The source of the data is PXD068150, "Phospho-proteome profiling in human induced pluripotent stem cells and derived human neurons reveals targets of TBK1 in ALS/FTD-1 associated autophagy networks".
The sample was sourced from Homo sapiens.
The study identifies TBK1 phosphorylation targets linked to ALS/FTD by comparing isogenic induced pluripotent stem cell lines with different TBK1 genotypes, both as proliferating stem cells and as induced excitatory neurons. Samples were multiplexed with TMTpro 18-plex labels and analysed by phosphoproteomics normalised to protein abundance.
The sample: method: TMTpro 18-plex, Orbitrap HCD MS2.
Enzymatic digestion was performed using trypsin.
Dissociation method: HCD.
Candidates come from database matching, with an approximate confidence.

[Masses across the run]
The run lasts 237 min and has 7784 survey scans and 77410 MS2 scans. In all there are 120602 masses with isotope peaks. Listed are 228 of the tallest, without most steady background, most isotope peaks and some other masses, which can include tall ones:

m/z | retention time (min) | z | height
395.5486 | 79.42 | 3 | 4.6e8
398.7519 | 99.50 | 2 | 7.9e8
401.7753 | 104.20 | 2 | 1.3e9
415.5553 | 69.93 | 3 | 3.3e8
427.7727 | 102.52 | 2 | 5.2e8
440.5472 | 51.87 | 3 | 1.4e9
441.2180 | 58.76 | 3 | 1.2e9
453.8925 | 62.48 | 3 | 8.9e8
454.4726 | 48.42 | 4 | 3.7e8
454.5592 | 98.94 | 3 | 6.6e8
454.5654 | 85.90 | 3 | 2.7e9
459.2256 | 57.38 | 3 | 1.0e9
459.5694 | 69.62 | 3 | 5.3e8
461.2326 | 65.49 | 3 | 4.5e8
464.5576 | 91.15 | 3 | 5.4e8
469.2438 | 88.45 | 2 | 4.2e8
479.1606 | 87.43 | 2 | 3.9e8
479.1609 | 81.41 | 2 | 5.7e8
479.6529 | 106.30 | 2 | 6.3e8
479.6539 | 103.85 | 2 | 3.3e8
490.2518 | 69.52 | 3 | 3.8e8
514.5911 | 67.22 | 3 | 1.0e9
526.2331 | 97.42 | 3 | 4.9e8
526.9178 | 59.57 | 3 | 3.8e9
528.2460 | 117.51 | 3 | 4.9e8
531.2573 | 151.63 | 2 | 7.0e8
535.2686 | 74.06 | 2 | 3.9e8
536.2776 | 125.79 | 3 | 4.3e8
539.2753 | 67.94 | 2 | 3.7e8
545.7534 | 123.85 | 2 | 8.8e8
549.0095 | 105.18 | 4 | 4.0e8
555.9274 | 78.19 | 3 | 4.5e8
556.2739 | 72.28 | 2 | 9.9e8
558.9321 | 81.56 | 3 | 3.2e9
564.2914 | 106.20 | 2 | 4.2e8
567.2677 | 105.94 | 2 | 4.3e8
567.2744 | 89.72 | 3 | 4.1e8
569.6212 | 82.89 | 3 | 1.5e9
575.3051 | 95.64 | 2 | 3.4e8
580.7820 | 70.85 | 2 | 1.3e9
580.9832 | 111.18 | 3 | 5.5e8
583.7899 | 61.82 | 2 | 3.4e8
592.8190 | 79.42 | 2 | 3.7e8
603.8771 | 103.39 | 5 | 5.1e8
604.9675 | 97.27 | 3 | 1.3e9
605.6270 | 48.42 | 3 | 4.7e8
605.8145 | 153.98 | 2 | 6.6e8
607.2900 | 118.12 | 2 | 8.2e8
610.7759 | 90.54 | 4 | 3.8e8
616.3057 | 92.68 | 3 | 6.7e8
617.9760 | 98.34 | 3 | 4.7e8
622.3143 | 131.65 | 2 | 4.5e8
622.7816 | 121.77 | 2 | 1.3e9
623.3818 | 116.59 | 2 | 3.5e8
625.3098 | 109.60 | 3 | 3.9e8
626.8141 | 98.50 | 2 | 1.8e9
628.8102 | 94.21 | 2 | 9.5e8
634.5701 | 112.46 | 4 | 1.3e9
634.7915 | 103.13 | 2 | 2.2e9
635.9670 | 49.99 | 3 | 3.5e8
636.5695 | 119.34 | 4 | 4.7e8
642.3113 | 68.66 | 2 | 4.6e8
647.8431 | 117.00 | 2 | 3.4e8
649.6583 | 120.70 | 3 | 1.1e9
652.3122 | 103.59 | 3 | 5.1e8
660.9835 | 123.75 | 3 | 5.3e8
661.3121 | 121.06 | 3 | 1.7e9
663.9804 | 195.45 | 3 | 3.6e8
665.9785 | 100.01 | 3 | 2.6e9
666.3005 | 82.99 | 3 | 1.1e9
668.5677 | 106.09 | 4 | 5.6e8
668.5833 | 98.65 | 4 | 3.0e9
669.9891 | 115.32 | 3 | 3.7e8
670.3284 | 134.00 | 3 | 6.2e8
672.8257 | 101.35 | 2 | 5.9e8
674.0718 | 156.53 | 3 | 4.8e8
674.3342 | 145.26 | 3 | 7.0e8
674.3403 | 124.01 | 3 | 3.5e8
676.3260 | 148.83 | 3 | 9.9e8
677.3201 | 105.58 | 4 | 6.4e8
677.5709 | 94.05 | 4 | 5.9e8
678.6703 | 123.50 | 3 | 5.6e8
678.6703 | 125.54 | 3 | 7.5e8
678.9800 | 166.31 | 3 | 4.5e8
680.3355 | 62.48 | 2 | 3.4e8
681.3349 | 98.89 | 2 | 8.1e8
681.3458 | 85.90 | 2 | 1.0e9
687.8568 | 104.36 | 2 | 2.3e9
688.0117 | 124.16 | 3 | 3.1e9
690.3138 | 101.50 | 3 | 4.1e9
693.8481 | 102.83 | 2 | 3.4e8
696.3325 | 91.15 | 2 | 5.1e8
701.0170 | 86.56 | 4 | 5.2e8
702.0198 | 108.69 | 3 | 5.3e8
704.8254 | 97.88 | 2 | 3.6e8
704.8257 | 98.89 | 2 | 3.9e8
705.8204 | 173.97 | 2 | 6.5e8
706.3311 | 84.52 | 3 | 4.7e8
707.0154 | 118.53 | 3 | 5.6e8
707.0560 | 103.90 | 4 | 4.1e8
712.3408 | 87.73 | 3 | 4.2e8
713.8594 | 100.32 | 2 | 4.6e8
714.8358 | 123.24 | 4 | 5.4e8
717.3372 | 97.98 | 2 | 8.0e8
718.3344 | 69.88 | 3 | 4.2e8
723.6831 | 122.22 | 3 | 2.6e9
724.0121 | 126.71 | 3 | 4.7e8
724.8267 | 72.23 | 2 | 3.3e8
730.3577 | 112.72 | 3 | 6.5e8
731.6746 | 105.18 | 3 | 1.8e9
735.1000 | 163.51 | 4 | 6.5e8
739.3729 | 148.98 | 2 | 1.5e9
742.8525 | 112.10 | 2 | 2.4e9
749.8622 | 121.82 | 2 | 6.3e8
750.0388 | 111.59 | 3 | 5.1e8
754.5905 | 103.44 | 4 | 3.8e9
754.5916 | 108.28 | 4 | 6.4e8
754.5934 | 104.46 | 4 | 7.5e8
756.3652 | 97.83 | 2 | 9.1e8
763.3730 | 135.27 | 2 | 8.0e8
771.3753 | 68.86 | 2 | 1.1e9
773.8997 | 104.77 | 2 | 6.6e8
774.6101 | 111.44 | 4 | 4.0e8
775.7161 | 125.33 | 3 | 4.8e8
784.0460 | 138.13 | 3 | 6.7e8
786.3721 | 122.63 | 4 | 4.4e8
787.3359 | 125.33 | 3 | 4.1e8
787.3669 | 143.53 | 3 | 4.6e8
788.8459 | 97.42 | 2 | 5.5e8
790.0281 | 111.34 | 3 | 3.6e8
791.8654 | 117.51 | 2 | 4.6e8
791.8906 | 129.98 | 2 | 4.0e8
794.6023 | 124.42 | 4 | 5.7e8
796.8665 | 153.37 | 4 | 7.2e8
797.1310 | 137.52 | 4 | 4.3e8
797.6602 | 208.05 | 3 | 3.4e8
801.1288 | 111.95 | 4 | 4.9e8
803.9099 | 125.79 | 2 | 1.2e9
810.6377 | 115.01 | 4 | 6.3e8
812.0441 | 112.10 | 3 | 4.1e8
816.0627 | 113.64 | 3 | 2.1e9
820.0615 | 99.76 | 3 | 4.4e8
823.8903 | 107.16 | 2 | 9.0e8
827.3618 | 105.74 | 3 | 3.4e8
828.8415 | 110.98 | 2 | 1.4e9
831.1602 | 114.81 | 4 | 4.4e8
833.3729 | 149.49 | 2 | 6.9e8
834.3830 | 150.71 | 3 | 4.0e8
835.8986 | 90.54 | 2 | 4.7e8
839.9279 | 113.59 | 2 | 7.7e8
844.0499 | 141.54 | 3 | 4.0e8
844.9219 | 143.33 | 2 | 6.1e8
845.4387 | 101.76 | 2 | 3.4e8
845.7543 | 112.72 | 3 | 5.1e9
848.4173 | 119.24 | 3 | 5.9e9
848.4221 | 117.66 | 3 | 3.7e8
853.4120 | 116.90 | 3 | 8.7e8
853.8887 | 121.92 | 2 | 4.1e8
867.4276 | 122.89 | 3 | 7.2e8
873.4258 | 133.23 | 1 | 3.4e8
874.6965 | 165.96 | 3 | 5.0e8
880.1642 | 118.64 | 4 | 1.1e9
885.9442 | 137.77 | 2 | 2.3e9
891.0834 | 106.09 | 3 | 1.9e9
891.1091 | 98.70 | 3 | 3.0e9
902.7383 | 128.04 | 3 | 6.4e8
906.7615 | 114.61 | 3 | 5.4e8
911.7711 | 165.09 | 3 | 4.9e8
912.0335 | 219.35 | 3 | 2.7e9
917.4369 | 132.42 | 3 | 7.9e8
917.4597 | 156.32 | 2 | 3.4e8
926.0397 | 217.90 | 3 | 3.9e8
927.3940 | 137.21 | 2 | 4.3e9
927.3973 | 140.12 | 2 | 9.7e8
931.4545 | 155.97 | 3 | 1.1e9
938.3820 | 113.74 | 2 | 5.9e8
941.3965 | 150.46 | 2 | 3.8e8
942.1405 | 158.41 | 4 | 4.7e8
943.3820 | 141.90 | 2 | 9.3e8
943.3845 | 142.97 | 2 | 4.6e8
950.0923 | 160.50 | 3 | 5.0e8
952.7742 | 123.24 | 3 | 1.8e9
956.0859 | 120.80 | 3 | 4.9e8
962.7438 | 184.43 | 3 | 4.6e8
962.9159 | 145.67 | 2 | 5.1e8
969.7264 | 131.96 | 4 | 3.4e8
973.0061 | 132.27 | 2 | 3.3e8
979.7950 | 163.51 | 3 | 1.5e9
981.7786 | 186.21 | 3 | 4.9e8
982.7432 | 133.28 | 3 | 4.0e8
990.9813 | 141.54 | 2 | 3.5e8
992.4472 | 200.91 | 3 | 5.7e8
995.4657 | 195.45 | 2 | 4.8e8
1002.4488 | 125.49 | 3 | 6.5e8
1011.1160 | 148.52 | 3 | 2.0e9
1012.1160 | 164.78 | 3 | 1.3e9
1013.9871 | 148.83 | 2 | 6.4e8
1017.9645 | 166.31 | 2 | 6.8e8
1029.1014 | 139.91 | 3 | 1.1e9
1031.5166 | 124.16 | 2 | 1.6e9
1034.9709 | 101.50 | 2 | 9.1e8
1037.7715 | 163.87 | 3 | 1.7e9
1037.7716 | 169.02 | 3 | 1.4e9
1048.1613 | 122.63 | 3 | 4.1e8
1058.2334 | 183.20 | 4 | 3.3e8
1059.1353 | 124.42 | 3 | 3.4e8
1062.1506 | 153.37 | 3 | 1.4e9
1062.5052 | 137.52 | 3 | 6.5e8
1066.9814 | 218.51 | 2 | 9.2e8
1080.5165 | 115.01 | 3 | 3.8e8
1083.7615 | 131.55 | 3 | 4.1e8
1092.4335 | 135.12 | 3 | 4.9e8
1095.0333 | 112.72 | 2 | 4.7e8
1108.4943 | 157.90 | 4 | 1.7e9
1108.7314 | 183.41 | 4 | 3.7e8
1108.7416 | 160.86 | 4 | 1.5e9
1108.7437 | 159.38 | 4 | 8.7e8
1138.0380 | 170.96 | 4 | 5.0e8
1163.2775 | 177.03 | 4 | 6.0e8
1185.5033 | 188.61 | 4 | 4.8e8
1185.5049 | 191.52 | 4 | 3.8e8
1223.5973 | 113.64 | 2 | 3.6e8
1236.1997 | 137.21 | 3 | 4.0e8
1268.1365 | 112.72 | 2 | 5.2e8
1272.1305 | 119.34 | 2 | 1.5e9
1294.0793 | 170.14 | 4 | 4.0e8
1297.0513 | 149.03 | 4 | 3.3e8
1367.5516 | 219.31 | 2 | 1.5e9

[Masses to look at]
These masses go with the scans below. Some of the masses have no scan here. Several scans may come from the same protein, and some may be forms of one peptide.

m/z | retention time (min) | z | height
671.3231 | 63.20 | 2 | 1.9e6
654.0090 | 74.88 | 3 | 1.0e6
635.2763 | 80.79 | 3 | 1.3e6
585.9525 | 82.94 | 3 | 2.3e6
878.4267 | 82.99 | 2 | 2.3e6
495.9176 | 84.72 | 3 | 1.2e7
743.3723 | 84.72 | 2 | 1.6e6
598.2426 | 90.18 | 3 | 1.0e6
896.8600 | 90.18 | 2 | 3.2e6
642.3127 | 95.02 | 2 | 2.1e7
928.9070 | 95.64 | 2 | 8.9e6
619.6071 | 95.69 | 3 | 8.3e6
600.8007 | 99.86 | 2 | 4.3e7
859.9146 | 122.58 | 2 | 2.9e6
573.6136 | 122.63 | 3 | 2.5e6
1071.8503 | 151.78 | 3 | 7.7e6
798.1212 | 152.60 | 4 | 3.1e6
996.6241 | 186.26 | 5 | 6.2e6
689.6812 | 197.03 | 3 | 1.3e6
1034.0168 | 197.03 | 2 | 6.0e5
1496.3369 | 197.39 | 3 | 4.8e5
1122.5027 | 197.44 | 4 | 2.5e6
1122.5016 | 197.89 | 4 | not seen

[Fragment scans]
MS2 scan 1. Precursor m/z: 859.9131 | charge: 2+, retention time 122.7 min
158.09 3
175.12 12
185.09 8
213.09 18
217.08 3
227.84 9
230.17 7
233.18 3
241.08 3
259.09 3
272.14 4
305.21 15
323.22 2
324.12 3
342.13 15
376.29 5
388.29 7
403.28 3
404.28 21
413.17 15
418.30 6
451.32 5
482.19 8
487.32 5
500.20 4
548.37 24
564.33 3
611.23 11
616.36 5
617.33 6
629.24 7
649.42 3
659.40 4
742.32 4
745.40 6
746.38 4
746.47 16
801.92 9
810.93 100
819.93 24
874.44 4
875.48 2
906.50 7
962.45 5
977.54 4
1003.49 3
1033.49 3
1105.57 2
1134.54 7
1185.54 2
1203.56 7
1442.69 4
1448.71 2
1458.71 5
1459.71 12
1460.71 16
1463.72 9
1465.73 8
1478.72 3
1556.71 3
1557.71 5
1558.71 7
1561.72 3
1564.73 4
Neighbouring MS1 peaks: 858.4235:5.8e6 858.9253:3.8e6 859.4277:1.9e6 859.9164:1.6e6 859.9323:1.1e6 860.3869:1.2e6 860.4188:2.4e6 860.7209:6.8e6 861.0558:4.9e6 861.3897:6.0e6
Shortlist: {"[TMTpro]-LS[Phospho]TASEETVQNR": "highly likely, 90%"}
Peaks accounted for: y1-NH3 158.09 | y1 175.12 | y2-NH3 272.14 | whole tag 305.21 | b1 418.30 | b2-H3PO4 487.32 | y5 617.33 | b4-H3PO4 659.40 | y6 746.38 | parent-H3PO4++ 810.93 | b6-H3PO4 875.48 | y8 962.45 | y9 1033.49 | b8-H3PO4 1105.57 | y10 1134.54 | b8-H2O 1185.54

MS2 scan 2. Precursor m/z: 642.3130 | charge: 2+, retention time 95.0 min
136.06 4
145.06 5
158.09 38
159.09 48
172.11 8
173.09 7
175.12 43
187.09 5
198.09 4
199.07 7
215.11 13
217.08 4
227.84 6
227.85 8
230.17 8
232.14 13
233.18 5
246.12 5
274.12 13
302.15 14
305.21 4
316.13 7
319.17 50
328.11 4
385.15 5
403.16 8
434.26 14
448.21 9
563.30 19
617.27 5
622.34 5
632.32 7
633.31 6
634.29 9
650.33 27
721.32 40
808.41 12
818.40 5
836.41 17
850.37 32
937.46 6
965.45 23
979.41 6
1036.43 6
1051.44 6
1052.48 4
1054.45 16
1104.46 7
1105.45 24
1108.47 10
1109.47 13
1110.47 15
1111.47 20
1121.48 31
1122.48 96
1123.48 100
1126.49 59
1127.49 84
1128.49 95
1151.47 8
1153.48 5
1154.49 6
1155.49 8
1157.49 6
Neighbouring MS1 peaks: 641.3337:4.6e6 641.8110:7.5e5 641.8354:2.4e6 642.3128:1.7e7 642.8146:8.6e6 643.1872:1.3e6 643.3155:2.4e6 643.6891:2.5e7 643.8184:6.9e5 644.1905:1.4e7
Shortlist: {"[TMTpro]-EESWESGR": "almost certain, 99%"}
Peaks accounted for: y1-NH3 158.09 | Imm-W 159.09 | y1 175.12 | y2-NH3 215.11 | y2 232.14 | y3-NH3 302.15 | whole tag 305.21 | y3 319.17 | internal ESW-H2O 385.15 | internal ESW 403.16 | b1 434.26 | y4 448.21 | b2 563.30 | y5-NH3 617.27 | a3 622.34 | b3-H2O 632.32 | parent-H2O++ 633.31 | y5 634.29 | b3 650.33 | y6 721.32 | a4 808.41 | b4-H2O 818.40 | b4 836.41 | y7 850.37 | a5 937.46 | b5 965.45 | b6 1052.48

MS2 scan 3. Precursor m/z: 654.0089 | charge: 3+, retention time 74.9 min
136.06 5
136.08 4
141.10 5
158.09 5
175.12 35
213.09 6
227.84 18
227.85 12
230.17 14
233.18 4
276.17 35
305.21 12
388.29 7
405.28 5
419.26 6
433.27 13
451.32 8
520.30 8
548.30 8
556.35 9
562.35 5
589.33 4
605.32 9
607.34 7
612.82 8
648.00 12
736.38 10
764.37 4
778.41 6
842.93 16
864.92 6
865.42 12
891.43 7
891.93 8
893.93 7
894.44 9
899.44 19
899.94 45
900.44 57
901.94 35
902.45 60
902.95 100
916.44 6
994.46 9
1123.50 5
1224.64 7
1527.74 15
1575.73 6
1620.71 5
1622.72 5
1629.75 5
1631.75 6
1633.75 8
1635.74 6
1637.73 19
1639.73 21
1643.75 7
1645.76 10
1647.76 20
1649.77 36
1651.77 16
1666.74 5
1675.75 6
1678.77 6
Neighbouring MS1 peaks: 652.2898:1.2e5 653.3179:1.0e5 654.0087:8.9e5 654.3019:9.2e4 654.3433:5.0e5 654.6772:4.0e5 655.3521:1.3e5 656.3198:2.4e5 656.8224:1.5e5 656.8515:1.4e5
Shortlist: {"[TMTpro]-QSSEEEEK[TMTpro]ETR": "almost certain, 99%"}
Peaks accounted for: y1-NH3 158.09 | y1 175.12 | y2 276.17 | whole tag 305.21 | a1 405.28 | y4++ 419.26 | b1 433.27 | b2 520.30 | y6++ 548.30 | b3-H2O 589.33 | b3 607.34 | y7++ 612.82 | parent-H2O+++ 648.00 | b4 736.38 | y10++ 764.37 | b8++ 778.41 | b9++ 842.93 | b5 865.42 | b6 994.46 | b7 1123.50 | y7 1224.64 | y10 1527.74

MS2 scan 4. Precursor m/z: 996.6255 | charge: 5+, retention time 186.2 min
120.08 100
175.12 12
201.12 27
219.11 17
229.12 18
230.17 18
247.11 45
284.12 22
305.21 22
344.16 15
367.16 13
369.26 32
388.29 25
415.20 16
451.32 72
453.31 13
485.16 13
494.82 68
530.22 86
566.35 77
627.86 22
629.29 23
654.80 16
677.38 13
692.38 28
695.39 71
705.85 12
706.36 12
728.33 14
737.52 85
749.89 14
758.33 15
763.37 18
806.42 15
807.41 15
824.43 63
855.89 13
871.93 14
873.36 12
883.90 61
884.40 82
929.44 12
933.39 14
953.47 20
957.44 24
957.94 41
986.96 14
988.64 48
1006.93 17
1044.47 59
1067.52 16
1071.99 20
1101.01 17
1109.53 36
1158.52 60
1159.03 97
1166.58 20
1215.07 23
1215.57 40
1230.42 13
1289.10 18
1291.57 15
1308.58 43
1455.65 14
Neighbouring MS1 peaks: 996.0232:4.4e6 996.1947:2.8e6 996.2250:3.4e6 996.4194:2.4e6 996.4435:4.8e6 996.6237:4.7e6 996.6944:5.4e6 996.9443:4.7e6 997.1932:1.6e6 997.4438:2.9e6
Shortlist: unassigned

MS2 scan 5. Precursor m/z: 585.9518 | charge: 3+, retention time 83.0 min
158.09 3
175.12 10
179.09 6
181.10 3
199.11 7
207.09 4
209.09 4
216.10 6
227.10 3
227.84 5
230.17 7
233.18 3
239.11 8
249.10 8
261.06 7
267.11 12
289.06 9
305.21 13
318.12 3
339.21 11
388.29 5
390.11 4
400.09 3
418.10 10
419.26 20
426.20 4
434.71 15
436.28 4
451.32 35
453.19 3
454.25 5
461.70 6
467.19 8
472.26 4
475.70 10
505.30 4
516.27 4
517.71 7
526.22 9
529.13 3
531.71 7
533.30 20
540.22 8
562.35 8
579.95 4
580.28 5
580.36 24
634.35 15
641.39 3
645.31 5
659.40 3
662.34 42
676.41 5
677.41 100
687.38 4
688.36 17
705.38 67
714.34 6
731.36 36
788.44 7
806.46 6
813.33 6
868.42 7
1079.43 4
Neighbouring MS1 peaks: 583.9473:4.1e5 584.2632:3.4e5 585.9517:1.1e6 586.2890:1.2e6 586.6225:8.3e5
Shortlist: {"[TMTpro]-NNEC[Trioxidation]HEPEK[TMTpro]": "highly likely, 90%"}
Peaks accounted for: internal EP-CO 199.11 | internal EP-H2O 209.09 | internal EP 227.10 | internal HE-CO 239.11 | internal HE-H2O 249.10 | internal C[Trioxidation]H-CO 261.06 | internal HE 267.11 | internal C[Trioxidation]H 289.06 | whole tag 305.21 | y3++ 339.21 | internal EC[Trioxidation]H-H2O 400.09 | internal EC[Trioxidation]H 418.10 | b1 419.26 | y1 451.32 | b5-NH3++ 467.19 | y5++ 472.26 | b5++ 475.70 | a2 505.30 | b2-NH3 516.27 | b6-NH3++ 531.71 | b2 533.30 | b6++ 540.22 | y2-H2O 562.35 | parent-H2O+++ 579.95 | parent-H2O+++ isotope 580.28 | y2 580.36 | a3 634.35 | b3-NH3 645.31 | y3-H2O 659.40 | b3 662.34 | y3 677.41 | y4-H2O 788.44 | y4 806.46 | b4 813.33 | b6 1079.43

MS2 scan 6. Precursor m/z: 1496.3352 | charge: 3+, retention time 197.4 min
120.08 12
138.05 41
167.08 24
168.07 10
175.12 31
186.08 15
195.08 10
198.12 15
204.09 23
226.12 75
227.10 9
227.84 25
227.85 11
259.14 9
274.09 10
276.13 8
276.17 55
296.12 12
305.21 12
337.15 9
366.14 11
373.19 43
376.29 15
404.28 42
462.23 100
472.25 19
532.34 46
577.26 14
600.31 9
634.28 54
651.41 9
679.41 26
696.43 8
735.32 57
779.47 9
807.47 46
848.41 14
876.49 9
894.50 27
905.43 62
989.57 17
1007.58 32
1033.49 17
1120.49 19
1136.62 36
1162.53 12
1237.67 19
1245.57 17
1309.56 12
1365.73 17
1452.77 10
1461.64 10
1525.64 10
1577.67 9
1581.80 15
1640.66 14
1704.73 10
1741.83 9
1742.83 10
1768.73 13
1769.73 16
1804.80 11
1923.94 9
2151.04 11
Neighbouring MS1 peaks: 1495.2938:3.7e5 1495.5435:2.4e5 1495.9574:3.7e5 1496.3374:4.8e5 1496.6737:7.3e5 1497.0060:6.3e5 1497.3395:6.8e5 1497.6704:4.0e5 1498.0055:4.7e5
Shortlist: {"[TMTpro]-VQFQSLETQSEC[Carbamidomethyl]LS[Phospho]PEPQFVQDTDM[Oxidation]EQGLTGDGETR": "almost certain, 99%"}
Peaks accounted for: Imm-F 120.08 | y1 175.12 | internal PQ-CO 198.12 | internal PQ 226.12 | internal PE 227.10 | y2-NH3 259.14 | internal QF 276.13 | y2 276.17 | whole tag 305.21 | internal PQF 373.19 | a1 376.29 | b1 404.28 | y4 462.23 | internal PQFV 472.25 | b2 532.34 | y5 577.26 | internal PQFVQ 600.31 | y6 634.28 | a3 651.41 | b3 679.41 | y7 735.32 | a4 779.47 | b4 807.47 | y8 848.41 | b5-H2O 876.49 | b5 894.50 | y9 905.43 | b6-H2O 989.57 | b6 1007.58 | y10 1033.49 | y20++ 1120.49 | b7 1136.62 | y11 1162.53 | b8 1237.67 | y12-CH4SO 1245.57 | y12 1309.56 | b9 1365.73 | b10 1452.77 | y14-CH4SO 1461.64 | y14 1525.64 | b11 1581.80 | y15 1640.66 | y16-CH4SO 1704.73 | b12 1741.83 | b12 isotope 1742.83 | y16 1768.73 | y16 isotope 1769.73 | b14-H3PO4 1923.94

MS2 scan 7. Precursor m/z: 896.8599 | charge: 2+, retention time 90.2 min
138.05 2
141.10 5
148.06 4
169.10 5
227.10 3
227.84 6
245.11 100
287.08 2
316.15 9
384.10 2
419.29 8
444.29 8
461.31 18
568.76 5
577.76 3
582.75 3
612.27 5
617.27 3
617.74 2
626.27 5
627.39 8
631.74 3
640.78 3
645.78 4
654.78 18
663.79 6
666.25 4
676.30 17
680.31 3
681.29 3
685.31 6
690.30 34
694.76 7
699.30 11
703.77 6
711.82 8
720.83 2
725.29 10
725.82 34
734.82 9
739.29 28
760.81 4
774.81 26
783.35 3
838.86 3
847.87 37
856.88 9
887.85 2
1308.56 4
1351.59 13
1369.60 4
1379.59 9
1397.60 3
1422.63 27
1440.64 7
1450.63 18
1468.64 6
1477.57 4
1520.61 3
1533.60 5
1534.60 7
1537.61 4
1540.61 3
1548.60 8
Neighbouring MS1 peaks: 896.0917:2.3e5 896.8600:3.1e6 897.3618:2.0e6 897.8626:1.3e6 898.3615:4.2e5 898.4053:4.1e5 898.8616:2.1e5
Shortlist: {"[TMTpro]-RPS[Phospho]C[Carbamidomethyl]C[Carbamidomethyl]GC[Carbamidomethyl]SGAAPE": "highly likely, 95%"}
Peaks accounted for: internal AP-CO 141.10 | y1 148.06 | internal AP 169.10 | y2-H2O 227.10 | y2 245.11 | y3 316.15 | b1 461.31 | b7-H3PO4++ 582.75 | b8-H3PO4++ 626.27 | b3-H3PO4 627.39 | b7++ 631.74 | b9-H3PO4++ 654.78 | b8-H2O++ 666.25 | b10-H3PO4++ 690.30 | b9-H2O++ 694.76 | b9++ 703.77 | b11-H3PO4++ 725.82 | b10++ 739.29 | b11++ 774.81 | parent-H3PO4++ 847.87 | parent-H2O++ 887.85 | b9-H3PO4 1308.56 | b10-H3PO4 1379.59 | b11-H3PO4 1450.63 | b10 1477.57 | a11 1520.61 | b11 1548.60

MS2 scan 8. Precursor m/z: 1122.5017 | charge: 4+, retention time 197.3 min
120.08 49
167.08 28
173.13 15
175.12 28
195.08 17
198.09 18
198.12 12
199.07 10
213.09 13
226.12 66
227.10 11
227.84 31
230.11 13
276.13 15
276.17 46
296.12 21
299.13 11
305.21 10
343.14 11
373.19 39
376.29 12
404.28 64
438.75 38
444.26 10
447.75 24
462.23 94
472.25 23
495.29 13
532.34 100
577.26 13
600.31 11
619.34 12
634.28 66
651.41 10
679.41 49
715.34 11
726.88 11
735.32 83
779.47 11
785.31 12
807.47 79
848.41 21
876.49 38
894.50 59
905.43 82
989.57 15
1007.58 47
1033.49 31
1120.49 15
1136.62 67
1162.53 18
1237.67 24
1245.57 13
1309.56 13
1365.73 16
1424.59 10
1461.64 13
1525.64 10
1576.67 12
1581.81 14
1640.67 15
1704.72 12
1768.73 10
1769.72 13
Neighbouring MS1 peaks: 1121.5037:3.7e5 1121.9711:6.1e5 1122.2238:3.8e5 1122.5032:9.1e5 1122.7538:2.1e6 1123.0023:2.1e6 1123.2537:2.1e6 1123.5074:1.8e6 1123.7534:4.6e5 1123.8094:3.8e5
Same neutral mass as scan 6, at another charge and at about the same time. Recurring here: that scan's y9, y10, y11, y12, y14, y15, y16 and y20++.
Shortlist: {"[TMTpro]-VQFQSLETQSEC[Carbamidomethyl]LS[Phospho]PEPQFVQDTDM[Oxidation]EQGLTGDGETR": "almost certain, 98%"}
Peaks accounted for: Imm-F 120.08 | y1 175.12 | internal PQ-CO 198.12 | internal PQ 226.12 | internal PE 227.10 | internal TQ 230.11 | internal QF 276.13 | y2 276.17 | whole tag 305.21 | internal PQF 373.19 | a1 376.29 | b1 404.28 | y4 462.23 | internal PQFV 472.25 | b2 532.34 | y5 577.26 | internal PQFVQ 600.31 | y6 634.28 | a3 651.41 | b3 679.41 | internal PQFVQD 715.34 | y7 735.32 | a4 779.47 | b4 807.47 | y8 848.41 | b5-H2O 876.49 | b5 894.50 | y9 905.43 | b6-H2O 989.57 | b6 1007.58 | y10 1033.49 | y20++ 1120.49 | b7 1136.62 | y11 1162.53 | b8 1237.67 | y12-CH4SO 1245.57 | y12 1309.56 | b9 1365.73 | y13 1424.59 | y14-CH4SO 1461.64 | y14 1525.64 | y28-H3PO4++ 1576.67 | b11 1581.81 | y15 1640.67 | y16-CH4SO 1704.72 | y16 1768.73 | y16 isotope 1769.72

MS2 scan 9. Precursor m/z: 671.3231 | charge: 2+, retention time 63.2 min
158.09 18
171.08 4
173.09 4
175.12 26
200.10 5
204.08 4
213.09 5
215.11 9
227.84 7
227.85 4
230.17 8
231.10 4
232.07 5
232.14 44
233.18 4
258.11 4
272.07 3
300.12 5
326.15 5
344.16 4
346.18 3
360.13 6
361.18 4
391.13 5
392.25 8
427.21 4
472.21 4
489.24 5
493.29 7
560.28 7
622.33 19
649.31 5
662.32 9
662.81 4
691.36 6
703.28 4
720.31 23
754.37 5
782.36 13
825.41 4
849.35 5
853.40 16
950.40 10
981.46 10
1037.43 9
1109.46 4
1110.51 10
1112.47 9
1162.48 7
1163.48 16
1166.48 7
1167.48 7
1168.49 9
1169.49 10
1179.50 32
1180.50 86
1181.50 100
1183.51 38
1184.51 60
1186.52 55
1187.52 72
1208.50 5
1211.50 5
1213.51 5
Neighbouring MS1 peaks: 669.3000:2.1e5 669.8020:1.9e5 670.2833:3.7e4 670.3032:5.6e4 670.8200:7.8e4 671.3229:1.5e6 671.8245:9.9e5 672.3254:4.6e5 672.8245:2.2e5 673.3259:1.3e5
Shortlist: {"[TMTpro]-STEC[Carbamidomethyl]AQEGR": "almost certain, 99%"}
Peaks accounted for: y1-NH3 158.09 | y1 175.12 | y2-NH3 215.11 | y2 232.14 | y3-NH3 344.16 | internal C[Carbamidomethyl]AQ 360.13 | y3 361.18 | internal TEC[Carbamidomethyl] 391.13 | b1 392.25 | y4-NH3 472.21 | y4 489.24 | b2 493.29 | y5 560.28 | b3 622.33 | parent-H2O++ 662.32 | parent-NH3++ 662.81 | y6-NH3 703.28 | y6 720.31 | a4 754.37 | b4 782.36 | a5 825.41 | y7 849.35 | b5 853.40 | y8 950.40 | b6 981.46 | b7 1110.51

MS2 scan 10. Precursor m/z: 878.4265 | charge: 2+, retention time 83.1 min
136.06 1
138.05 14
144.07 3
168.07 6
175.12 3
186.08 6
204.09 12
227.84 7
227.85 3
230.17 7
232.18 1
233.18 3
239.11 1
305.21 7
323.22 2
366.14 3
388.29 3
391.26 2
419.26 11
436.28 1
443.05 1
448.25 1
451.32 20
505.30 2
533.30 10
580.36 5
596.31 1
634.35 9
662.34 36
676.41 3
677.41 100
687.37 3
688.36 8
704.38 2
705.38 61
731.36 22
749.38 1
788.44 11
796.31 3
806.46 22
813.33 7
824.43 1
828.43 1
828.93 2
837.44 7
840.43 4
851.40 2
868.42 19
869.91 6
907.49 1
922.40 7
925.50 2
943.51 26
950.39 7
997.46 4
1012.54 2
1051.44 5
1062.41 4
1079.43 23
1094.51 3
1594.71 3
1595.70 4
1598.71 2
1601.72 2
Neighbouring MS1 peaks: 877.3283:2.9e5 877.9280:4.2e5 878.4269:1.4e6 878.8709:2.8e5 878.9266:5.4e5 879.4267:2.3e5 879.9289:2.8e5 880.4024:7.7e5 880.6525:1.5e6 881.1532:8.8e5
The same neutral mass as scan 5, at another charge and at about the same time. Recurring here: scan 5's b2, b3, b4, b6, y1, y2, y3 and y4.
Shortlist: {"[TMTpro]-NNEC[Trioxidation]HEPEK[TMTpro]": "highly likely, 90%"}
Peaks accounted for: whole tag 305.21 | a1 391.26 | b1 419.26 | y1 451.32 | a2 505.30 | b2 533.30 | y2 580.36 | a3 634.35 | b3 662.34 | y3 677.41 | y4-H2O 788.44 | b4-NH3 796.31 | y4 806.46 | b4 813.33 | parent-NH3++ 869.91 | a5 922.40 | y5-H2O 925.50 | y5 943.51 | b5 950.39 | a6 1051.44 | b6-NH3 1062.41 | b6 1079.43 | y6 1094.51

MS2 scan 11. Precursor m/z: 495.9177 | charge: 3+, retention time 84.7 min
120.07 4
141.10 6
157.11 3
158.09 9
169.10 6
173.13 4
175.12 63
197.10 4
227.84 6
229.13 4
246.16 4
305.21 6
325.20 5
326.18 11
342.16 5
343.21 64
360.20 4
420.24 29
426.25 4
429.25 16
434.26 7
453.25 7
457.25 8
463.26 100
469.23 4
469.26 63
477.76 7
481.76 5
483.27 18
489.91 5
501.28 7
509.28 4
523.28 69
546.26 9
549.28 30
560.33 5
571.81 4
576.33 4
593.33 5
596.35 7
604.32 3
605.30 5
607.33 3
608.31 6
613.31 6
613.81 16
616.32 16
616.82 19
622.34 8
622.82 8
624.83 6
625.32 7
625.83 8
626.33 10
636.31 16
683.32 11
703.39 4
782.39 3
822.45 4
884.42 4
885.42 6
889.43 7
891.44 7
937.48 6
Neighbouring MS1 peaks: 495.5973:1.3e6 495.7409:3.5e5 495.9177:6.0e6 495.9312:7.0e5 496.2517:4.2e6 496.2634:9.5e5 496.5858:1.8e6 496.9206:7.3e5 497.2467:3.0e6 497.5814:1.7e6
Shortlist: {"[TMTpro]-EDSLRGT[Phospho]PAR": "almost certain, 99%"}
Peaks accounted for: internal PA-CO 141.10 | y1-H2O 157.11 | y1-NH3 158.09 | internal PA 169.10 | y1 175.12 | y2-NH3 229.13 | y2 246.16 | whole tag 305.21 | y3-H2O 325.20 | y3-NH3 326.18 | y3 343.21 | y8-H3PO4++ 420.24 | y4-H3PO4 426.25 | b1 434.26 | b5++ 453.25 | parent-H3PO4+++ 463.26 | y8++ 469.23 | y9-H3PO4++ 477.76 | b6++ 481.76 | y5-H3PO4 483.27 | parent-H2O+++ 489.91 | b7-H3PO4++ 523.28 | b2 549.28 | b8-H3PO4++ 571.81 | b9-H3PO4++ 607.33 | a3 608.31 | b3 636.31

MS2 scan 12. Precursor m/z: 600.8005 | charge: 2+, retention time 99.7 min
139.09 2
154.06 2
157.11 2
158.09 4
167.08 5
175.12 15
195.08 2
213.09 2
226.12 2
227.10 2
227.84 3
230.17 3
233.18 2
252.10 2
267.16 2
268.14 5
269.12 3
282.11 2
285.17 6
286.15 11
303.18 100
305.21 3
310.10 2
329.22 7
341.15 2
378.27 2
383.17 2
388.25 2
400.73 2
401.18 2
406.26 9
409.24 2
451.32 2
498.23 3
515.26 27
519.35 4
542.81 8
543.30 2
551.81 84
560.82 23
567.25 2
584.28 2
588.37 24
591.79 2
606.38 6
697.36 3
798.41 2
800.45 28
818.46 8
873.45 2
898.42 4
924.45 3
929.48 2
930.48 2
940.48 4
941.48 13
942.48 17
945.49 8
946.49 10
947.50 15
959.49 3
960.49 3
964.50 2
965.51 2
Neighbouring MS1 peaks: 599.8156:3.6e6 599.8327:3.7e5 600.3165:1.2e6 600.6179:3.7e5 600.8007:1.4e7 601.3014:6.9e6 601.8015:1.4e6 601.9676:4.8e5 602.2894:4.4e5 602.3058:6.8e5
Shortlist: {"[TMTpro]-TLS[Phospho]PDQR": "highly likely, 85%"}
Peaks accounted for: y1-H2O 157.11 | y1-NH3 158.09 | y1 175.12 | internal PD 213.09 | y2-H2O 285.17 | y2-NH3 286.15 | y2 303.18 | whole tag 305.21 | internal PDQ 341.15 | a1 378.27 | y3-NH3 401.18 | b1 406.26 | y4-NH3 498.23 | y4 515.26 | b2 519.35 | parent-H3PO4++ 551.81 | y5-H3PO4 584.28 | b3-H3PO4 588.37 | parent-H2O++ 591.79 | y6-H3PO4 697.36 | b5-H3PO4 800.45 | b5 898.42

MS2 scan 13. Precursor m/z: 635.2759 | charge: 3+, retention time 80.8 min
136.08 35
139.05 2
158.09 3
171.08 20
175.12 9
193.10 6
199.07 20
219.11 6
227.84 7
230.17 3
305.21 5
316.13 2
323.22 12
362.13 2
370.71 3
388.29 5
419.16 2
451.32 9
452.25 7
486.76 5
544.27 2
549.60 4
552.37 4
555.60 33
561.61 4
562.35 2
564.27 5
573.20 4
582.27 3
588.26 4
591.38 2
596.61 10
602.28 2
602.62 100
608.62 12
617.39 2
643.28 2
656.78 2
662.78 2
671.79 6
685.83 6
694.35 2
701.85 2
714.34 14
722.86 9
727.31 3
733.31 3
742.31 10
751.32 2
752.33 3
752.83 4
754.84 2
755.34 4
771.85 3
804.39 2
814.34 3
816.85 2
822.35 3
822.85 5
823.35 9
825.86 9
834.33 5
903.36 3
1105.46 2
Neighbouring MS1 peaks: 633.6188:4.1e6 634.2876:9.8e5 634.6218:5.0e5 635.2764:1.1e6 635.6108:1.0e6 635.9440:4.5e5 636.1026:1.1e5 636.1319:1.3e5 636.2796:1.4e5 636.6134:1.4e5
Shortlist: unidentified

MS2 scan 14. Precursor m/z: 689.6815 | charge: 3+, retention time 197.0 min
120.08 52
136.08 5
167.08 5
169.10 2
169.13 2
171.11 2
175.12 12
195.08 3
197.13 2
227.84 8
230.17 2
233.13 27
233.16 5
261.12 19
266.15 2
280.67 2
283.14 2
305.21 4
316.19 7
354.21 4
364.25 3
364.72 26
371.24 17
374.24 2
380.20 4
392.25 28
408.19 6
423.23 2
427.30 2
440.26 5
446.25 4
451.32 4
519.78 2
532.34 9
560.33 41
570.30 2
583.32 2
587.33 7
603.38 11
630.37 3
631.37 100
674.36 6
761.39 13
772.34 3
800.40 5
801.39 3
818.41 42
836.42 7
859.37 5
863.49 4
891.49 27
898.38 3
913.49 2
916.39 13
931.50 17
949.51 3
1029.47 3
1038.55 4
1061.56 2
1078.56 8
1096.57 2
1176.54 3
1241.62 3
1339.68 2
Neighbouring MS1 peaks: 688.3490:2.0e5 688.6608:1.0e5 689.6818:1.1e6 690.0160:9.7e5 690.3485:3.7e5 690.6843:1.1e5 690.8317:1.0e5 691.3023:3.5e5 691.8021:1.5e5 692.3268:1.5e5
Shortlist: {"[TMTpro]-SPAAPYFLGSSFS[Phospho]PVR": "almost certain, 99%"}
Peaks accounted for: Imm-F 120.08 | Imm-Y 136.08 | internal PA 169.10 | internal PV-CO 169.13 | internal LG 171.11 | y1 175.12 | internal PV 197.13 | internal PY-CO 233.13 | internal PY 261.12 | whole tag 305.21 | y3-NH3 354.21 | a1 364.25 | y3 371.24 | b1 392.25 | internal PYF 408.19 | y4-H3PO4 440.26 | a3 532.34 | b3 560.33 | y5-H3PO4 587.33 | a4 603.38 | b4 631.37 | y6-H3PO4 674.36 | y7-H3PO4 761.39 | y6 772.34 | y8-H3PO4 818.41 | y7 859.37 | a6 863.49 | b6 891.49 | y8-H2O 898.38 | y8 916.39 | y9-H3PO4 931.50 | y9 1029.47 | b7 1038.55 | y10-H3PO4 1078.56 | y10 1176.54 | y11-H3PO4 1241.62

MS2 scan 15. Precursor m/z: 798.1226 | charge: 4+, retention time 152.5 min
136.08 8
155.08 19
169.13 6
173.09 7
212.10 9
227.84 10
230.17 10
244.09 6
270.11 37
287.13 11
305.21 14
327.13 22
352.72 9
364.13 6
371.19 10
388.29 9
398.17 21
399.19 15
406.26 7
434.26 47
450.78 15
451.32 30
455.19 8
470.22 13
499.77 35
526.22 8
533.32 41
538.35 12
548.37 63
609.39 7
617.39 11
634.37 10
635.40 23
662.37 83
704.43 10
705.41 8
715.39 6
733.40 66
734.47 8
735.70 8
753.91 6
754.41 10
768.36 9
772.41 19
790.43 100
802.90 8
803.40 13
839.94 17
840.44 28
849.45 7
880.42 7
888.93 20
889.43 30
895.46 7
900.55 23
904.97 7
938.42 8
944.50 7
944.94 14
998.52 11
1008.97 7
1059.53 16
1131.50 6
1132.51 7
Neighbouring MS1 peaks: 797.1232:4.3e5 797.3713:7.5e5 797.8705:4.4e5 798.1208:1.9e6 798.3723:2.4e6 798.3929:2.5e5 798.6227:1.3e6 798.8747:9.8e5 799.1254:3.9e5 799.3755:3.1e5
Shortlist: {"[TMTpro]-EVEAGPGDQQGDSYLRVS[Phospho]S[Phospho]DSPK[TMTpro]": "less likely, 30%", "[TMTpro]-EVEAGPGDQQGDS[Phospho]YLRVSS[Phospho]DSPK[TMTpro]": "less likely, 20%", "[TMTpro]-EVEAGPGDQQGDS[Phospho]YLRVS[Phospho]SDSPK[TMTpro]": "less likely, 15%", "[TMTpro]-EVEAGPGDQQGDSY[Phospho]LRVSS[Phospho]DSPK[TMTpro]": "less likely, 5%"}
Too few site-determining ions to place the modification firmly.
Fragments explained for the leading candidate: Imm-Y 136.08 | internal GP 155.08 | internal GPG 212.10 | internal DQ 244.09 | internal PGD 270.11 | whole tag 305.21 | internal GPGD 327.13 | internal PGDQ 398.17 | a1 406.26 | b1 434.26 | y1 451.32 | internal PGDQQ 526.22 | b2 533.32 | y2 548.37 | y3-H2O 617.39 | a3 634.37 | y3 635.40 | b3 662.37 | a4 705.41 | b4-H2O 715.39 | b4 733.40 | b5-H2O 772.41 | b5 790.43 | y11-H3PO4++ 802.90 | y11-H3PO4++ isotope 803.40 | y13-H3PO4++ 888.93 | y13-H3PO4++ isotope 889.43 | b7 944.50 | b8 1059.53

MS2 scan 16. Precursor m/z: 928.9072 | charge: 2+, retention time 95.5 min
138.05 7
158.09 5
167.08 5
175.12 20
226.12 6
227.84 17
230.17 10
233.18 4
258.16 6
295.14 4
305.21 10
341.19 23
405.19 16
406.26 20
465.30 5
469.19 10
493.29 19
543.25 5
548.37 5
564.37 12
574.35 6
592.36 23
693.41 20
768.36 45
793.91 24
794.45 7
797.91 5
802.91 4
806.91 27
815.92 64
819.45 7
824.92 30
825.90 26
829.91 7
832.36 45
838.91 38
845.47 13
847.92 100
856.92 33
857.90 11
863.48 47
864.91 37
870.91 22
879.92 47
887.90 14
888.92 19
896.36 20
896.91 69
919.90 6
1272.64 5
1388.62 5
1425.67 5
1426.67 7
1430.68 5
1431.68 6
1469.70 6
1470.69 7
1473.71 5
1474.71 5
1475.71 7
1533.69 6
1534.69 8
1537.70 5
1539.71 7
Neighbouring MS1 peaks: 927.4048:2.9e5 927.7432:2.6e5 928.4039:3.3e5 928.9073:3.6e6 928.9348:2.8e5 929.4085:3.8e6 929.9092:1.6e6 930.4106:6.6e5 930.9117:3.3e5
Shortlist: {"[TMTpro]-TSVTTS[Phospho]PQSDM[Oxidation]M[Oxidation]R": "almost certain, 98%"}
Peaks accounted for: y1-NH3 158.09 | y1 175.12 | y2-CH4SO 258.16 | whole tag 305.21 | y3-CH4SO 405.19 | b1 406.26 | a2 465.30 | y3 469.19 | b2 493.29 | a3 564.37 | b3-H2O 574.35 | b3 592.36 | b4 693.41 | b5 794.45 | y7-CH4SO 832.36 | b6-H3PO4 863.48 | parent-H3PO4++ 879.92 | y7 896.36 | parent-CH4SO++ 896.91 | parent-H2O++ 919.90 | b10 1388.62

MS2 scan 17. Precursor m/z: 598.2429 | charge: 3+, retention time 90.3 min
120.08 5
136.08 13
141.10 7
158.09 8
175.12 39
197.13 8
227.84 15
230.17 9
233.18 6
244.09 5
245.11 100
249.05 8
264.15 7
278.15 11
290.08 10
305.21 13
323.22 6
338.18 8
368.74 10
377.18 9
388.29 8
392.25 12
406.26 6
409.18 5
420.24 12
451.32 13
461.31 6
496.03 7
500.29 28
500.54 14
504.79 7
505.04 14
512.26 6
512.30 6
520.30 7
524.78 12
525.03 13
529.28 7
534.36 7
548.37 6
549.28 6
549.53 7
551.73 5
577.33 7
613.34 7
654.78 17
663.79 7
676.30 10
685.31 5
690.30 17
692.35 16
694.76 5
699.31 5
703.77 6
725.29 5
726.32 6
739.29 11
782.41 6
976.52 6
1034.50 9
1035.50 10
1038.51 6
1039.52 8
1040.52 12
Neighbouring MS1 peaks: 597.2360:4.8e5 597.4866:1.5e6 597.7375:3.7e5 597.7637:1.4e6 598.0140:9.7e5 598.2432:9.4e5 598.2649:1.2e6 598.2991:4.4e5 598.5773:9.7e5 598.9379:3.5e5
Shortlist: {"[TMTpro]-RPS[Phospho]C[Carbamidomethyl]C[Carbamidomethyl]GC[Carbamidomethyl]SGAAPE": "about even, 45%", "[TMTpro]-RPSC[Carbamidomethyl]C[Carbamidomethyl]GC[Carbamidomethyl]S[Phospho]GAAPE": "about even, 40%"}
Too few site-determining ions to place the modification firmly.
Fragments explained for the leading candidate: y2 245.11 | whole tag 305.21 | b1 461.31 | b6++ 551.73 | b9-H3PO4++ 654.78 | b10-H3PO4++ 690.30 | b9-H2O++ 694.76 | b9++ 703.77 | b10++ 739.29

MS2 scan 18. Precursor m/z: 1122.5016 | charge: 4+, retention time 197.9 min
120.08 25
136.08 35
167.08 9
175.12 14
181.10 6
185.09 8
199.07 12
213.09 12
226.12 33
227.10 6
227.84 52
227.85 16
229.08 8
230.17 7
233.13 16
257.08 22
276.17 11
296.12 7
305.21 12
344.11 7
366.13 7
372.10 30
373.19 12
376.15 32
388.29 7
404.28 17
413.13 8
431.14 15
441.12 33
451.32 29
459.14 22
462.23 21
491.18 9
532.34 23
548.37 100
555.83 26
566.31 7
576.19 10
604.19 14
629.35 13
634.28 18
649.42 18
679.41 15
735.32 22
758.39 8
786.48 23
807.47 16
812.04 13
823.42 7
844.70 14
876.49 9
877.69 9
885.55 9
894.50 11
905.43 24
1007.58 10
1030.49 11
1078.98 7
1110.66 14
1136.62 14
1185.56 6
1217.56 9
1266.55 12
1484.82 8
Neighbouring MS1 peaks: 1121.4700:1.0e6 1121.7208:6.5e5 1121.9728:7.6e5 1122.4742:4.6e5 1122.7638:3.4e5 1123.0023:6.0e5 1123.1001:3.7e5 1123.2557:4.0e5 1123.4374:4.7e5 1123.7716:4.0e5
Same precursor as scan 8. The peaks in common include scan 8's b6, b7, y1, y2, y4, y6, y7 and y9.
Shortlist: {"[TMTpro]-VQFQSLETQSEC[Carbamidomethyl]LS[Phospho]PEPQFVQDTDM[Oxidation]EQGLTGDGETR": "about even, 60%", "[TMTpro]-VQFQSLETQS[Phospho]EC[Carbamidomethyl]LSPEPQFVQDTDM[Oxidation]EQGLTGDGETR": "less likely, 15%", "[TMTpro]-VQFQSLETQSEC[Carbamidomethyl]LSPEPQFVQDT[Phospho]DM[Oxidation]EQGLTGDGETR": "less likely, 10%", "[TMTpro]-VQFQSLET[Phospho]QSEC[Carbamidomethyl]LSPEPQFVQDTDM[Oxidation]EQGLTGDGETR": "less likely, 5%"}
Too few site-determining ions to place the modification firmly.
Fragments explained for the leading candidate: Imm-F 120.08 | y1 175.12 | y2 276.17 | whole tag 305.21 | internal PQF 373.19 | b1 404.28 | y4 462.23 | b2 532.34 | y6 634.28 | b3 679.41 | y7 735.32 | b4 807.47 | b5-H2O 876.49 | b5 894.50 | y9 905.43 | b6 1007.58 | b7 1136.62

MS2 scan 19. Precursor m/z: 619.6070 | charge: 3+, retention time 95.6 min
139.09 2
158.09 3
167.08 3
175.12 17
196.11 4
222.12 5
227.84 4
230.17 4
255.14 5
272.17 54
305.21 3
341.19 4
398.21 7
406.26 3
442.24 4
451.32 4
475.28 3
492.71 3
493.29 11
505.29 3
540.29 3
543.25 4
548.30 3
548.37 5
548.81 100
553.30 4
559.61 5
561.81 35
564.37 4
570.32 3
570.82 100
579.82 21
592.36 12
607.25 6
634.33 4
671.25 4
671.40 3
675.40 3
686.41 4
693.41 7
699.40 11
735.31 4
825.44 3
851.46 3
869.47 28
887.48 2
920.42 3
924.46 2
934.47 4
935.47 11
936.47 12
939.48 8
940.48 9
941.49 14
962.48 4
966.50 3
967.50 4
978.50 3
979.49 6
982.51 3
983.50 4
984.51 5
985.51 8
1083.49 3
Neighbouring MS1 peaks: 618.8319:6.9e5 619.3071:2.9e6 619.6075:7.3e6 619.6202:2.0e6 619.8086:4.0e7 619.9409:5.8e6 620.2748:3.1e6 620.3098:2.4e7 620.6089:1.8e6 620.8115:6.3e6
Same neutral mass as scan 16, at another charge and at about the same time. The peaks in common include that scan's b1, b2, b3, b4 and y1.
Shortlist: {"[TMTpro]-TSVTTS[Phospho]PQSDM[Oxidation]M[Oxidation]R": "more likely than not, 80%", "[TMTpro]-TSVTT[Phospho]SPQSDM[Oxidation]M[Oxidation]R": "less likely, 5%"}
Too few site-determining ions to place the modification firmly.
Fragments explained for the leading candidate: y1-NH3 158.09 | y1 175.12 | whole tag 305.21 | b1 406.26 | b2-H2O 475.28 | b2 493.29 | a3 564.37 | b3 592.36 | y5-CH4SO 607.25 | y5 671.25 | b4-H2O 675.40 | b4 693.41 | y6-CH4SO 735.31

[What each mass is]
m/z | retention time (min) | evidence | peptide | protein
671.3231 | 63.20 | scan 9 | [TMTpro]-STEC[Carbamidomethyl]AQEGR | MCM3AP
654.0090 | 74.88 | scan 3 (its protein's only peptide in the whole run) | [TMTpro]-QSSEEEEK[TMTpro]ETR | SLC39A7 (rests on one peptide)
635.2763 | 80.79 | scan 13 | unassigned | -
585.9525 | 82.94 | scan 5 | [TMTpro]-NNEC[Trioxidation]HEPEK[TMTpro] | ZNF655
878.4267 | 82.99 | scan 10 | [TMTpro]-NNEC[Trioxidation]HEPEK[TMTpro] | ZNF655
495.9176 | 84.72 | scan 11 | [TMTpro]-EDSLRGT[Phospho]PAR | MCM3AP
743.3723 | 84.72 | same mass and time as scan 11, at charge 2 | [TMTpro]-EDSLRGT[Phospho]PAR | MCM3AP
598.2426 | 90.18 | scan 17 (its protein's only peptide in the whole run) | [TMTpro]-RPS[Phospho]C[Carbamidomethyl]C[Carbamidomethyl]GC[Carbamidomethyl]SGAAPE (site uncertain) | GPRIN2 (rests on one peptide)
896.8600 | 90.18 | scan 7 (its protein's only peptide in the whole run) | [TMTpro]-RPS[Phospho]C[Carbamidomethyl]C[Carbamidomethyl]GC[Carbamidomethyl]SGAAPE | GPRIN2 (rests on one peptide)
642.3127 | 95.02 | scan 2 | [TMTpro]-EESWESGR | LUC7L
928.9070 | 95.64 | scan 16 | [TMTpro]-TSVTTS[Phospho]PQSDM[Oxidation]M[Oxidation]R | MCM3AP
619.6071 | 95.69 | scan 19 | [TMTpro]-TSVTTS[Phospho]PQSDM[Oxidation]M[Oxidation]R (site uncertain) | MCM3AP
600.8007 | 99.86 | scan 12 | [TMTpro]-TLS[Phospho]PDQR | ING5
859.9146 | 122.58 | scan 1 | [TMTpro]-LS[Phospho]TASEETVQNR | WDR62
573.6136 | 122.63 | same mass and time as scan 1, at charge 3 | [TMTpro]-LS[Phospho]TASEETVQNR | WDR62
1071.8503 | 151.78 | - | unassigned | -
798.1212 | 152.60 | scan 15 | [TMTpro]-EVEAGPGDQQGDSYLRVS[Phospho]S[Phospho]DSPK[TMTpro] (only a guess) | WDR62, if the peptide is right
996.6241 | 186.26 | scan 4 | unassigned | -
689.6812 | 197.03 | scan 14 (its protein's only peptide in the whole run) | [TMTpro]-SPAAPYFLGSSFS[Phospho]PVR | WEE1 (rests on one peptide)
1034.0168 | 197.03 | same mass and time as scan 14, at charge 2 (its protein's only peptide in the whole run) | [TMTpro]-SPAAPYFLGSSFS[Phospho]PVR | WEE1 (rests on one peptide)
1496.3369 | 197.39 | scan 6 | [TMTpro]-VQFQSLETQSEC[Carbamidomethyl]LS[Phospho]PEPQFVQDTDM[Oxidation]EQGLTGDGETR | ZNF655
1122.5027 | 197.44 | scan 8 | [TMTpro]-VQFQSLETQSEC[Carbamidomethyl]LS[Phospho]PEPQFVQDTDM[Oxidation]EQGLTGDGETR | ZNF655
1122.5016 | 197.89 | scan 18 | [TMTpro]-VQFQSLETQSEC[Carbamidomethyl]LS[Phospho]PEPQFVQDTDM[Oxidation]EQGLTGDGETR (site uncertain) | ZNF655

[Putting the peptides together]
- Scans 5, 6, 8, 10 and 18: 2 peptides of Zinc finger protein 655 (ZNF655, Q8N720). These scans cover residues 15-50 and 128-136 of its 491 residues.
- Scans 9, 11, 16 and 19: 3 peptides of Germinal-center associated nuclear protein (MCM3AP, O60318). These scans cover residues 406-415, 1836-1844 and 1921-1933 of its 1980 residues.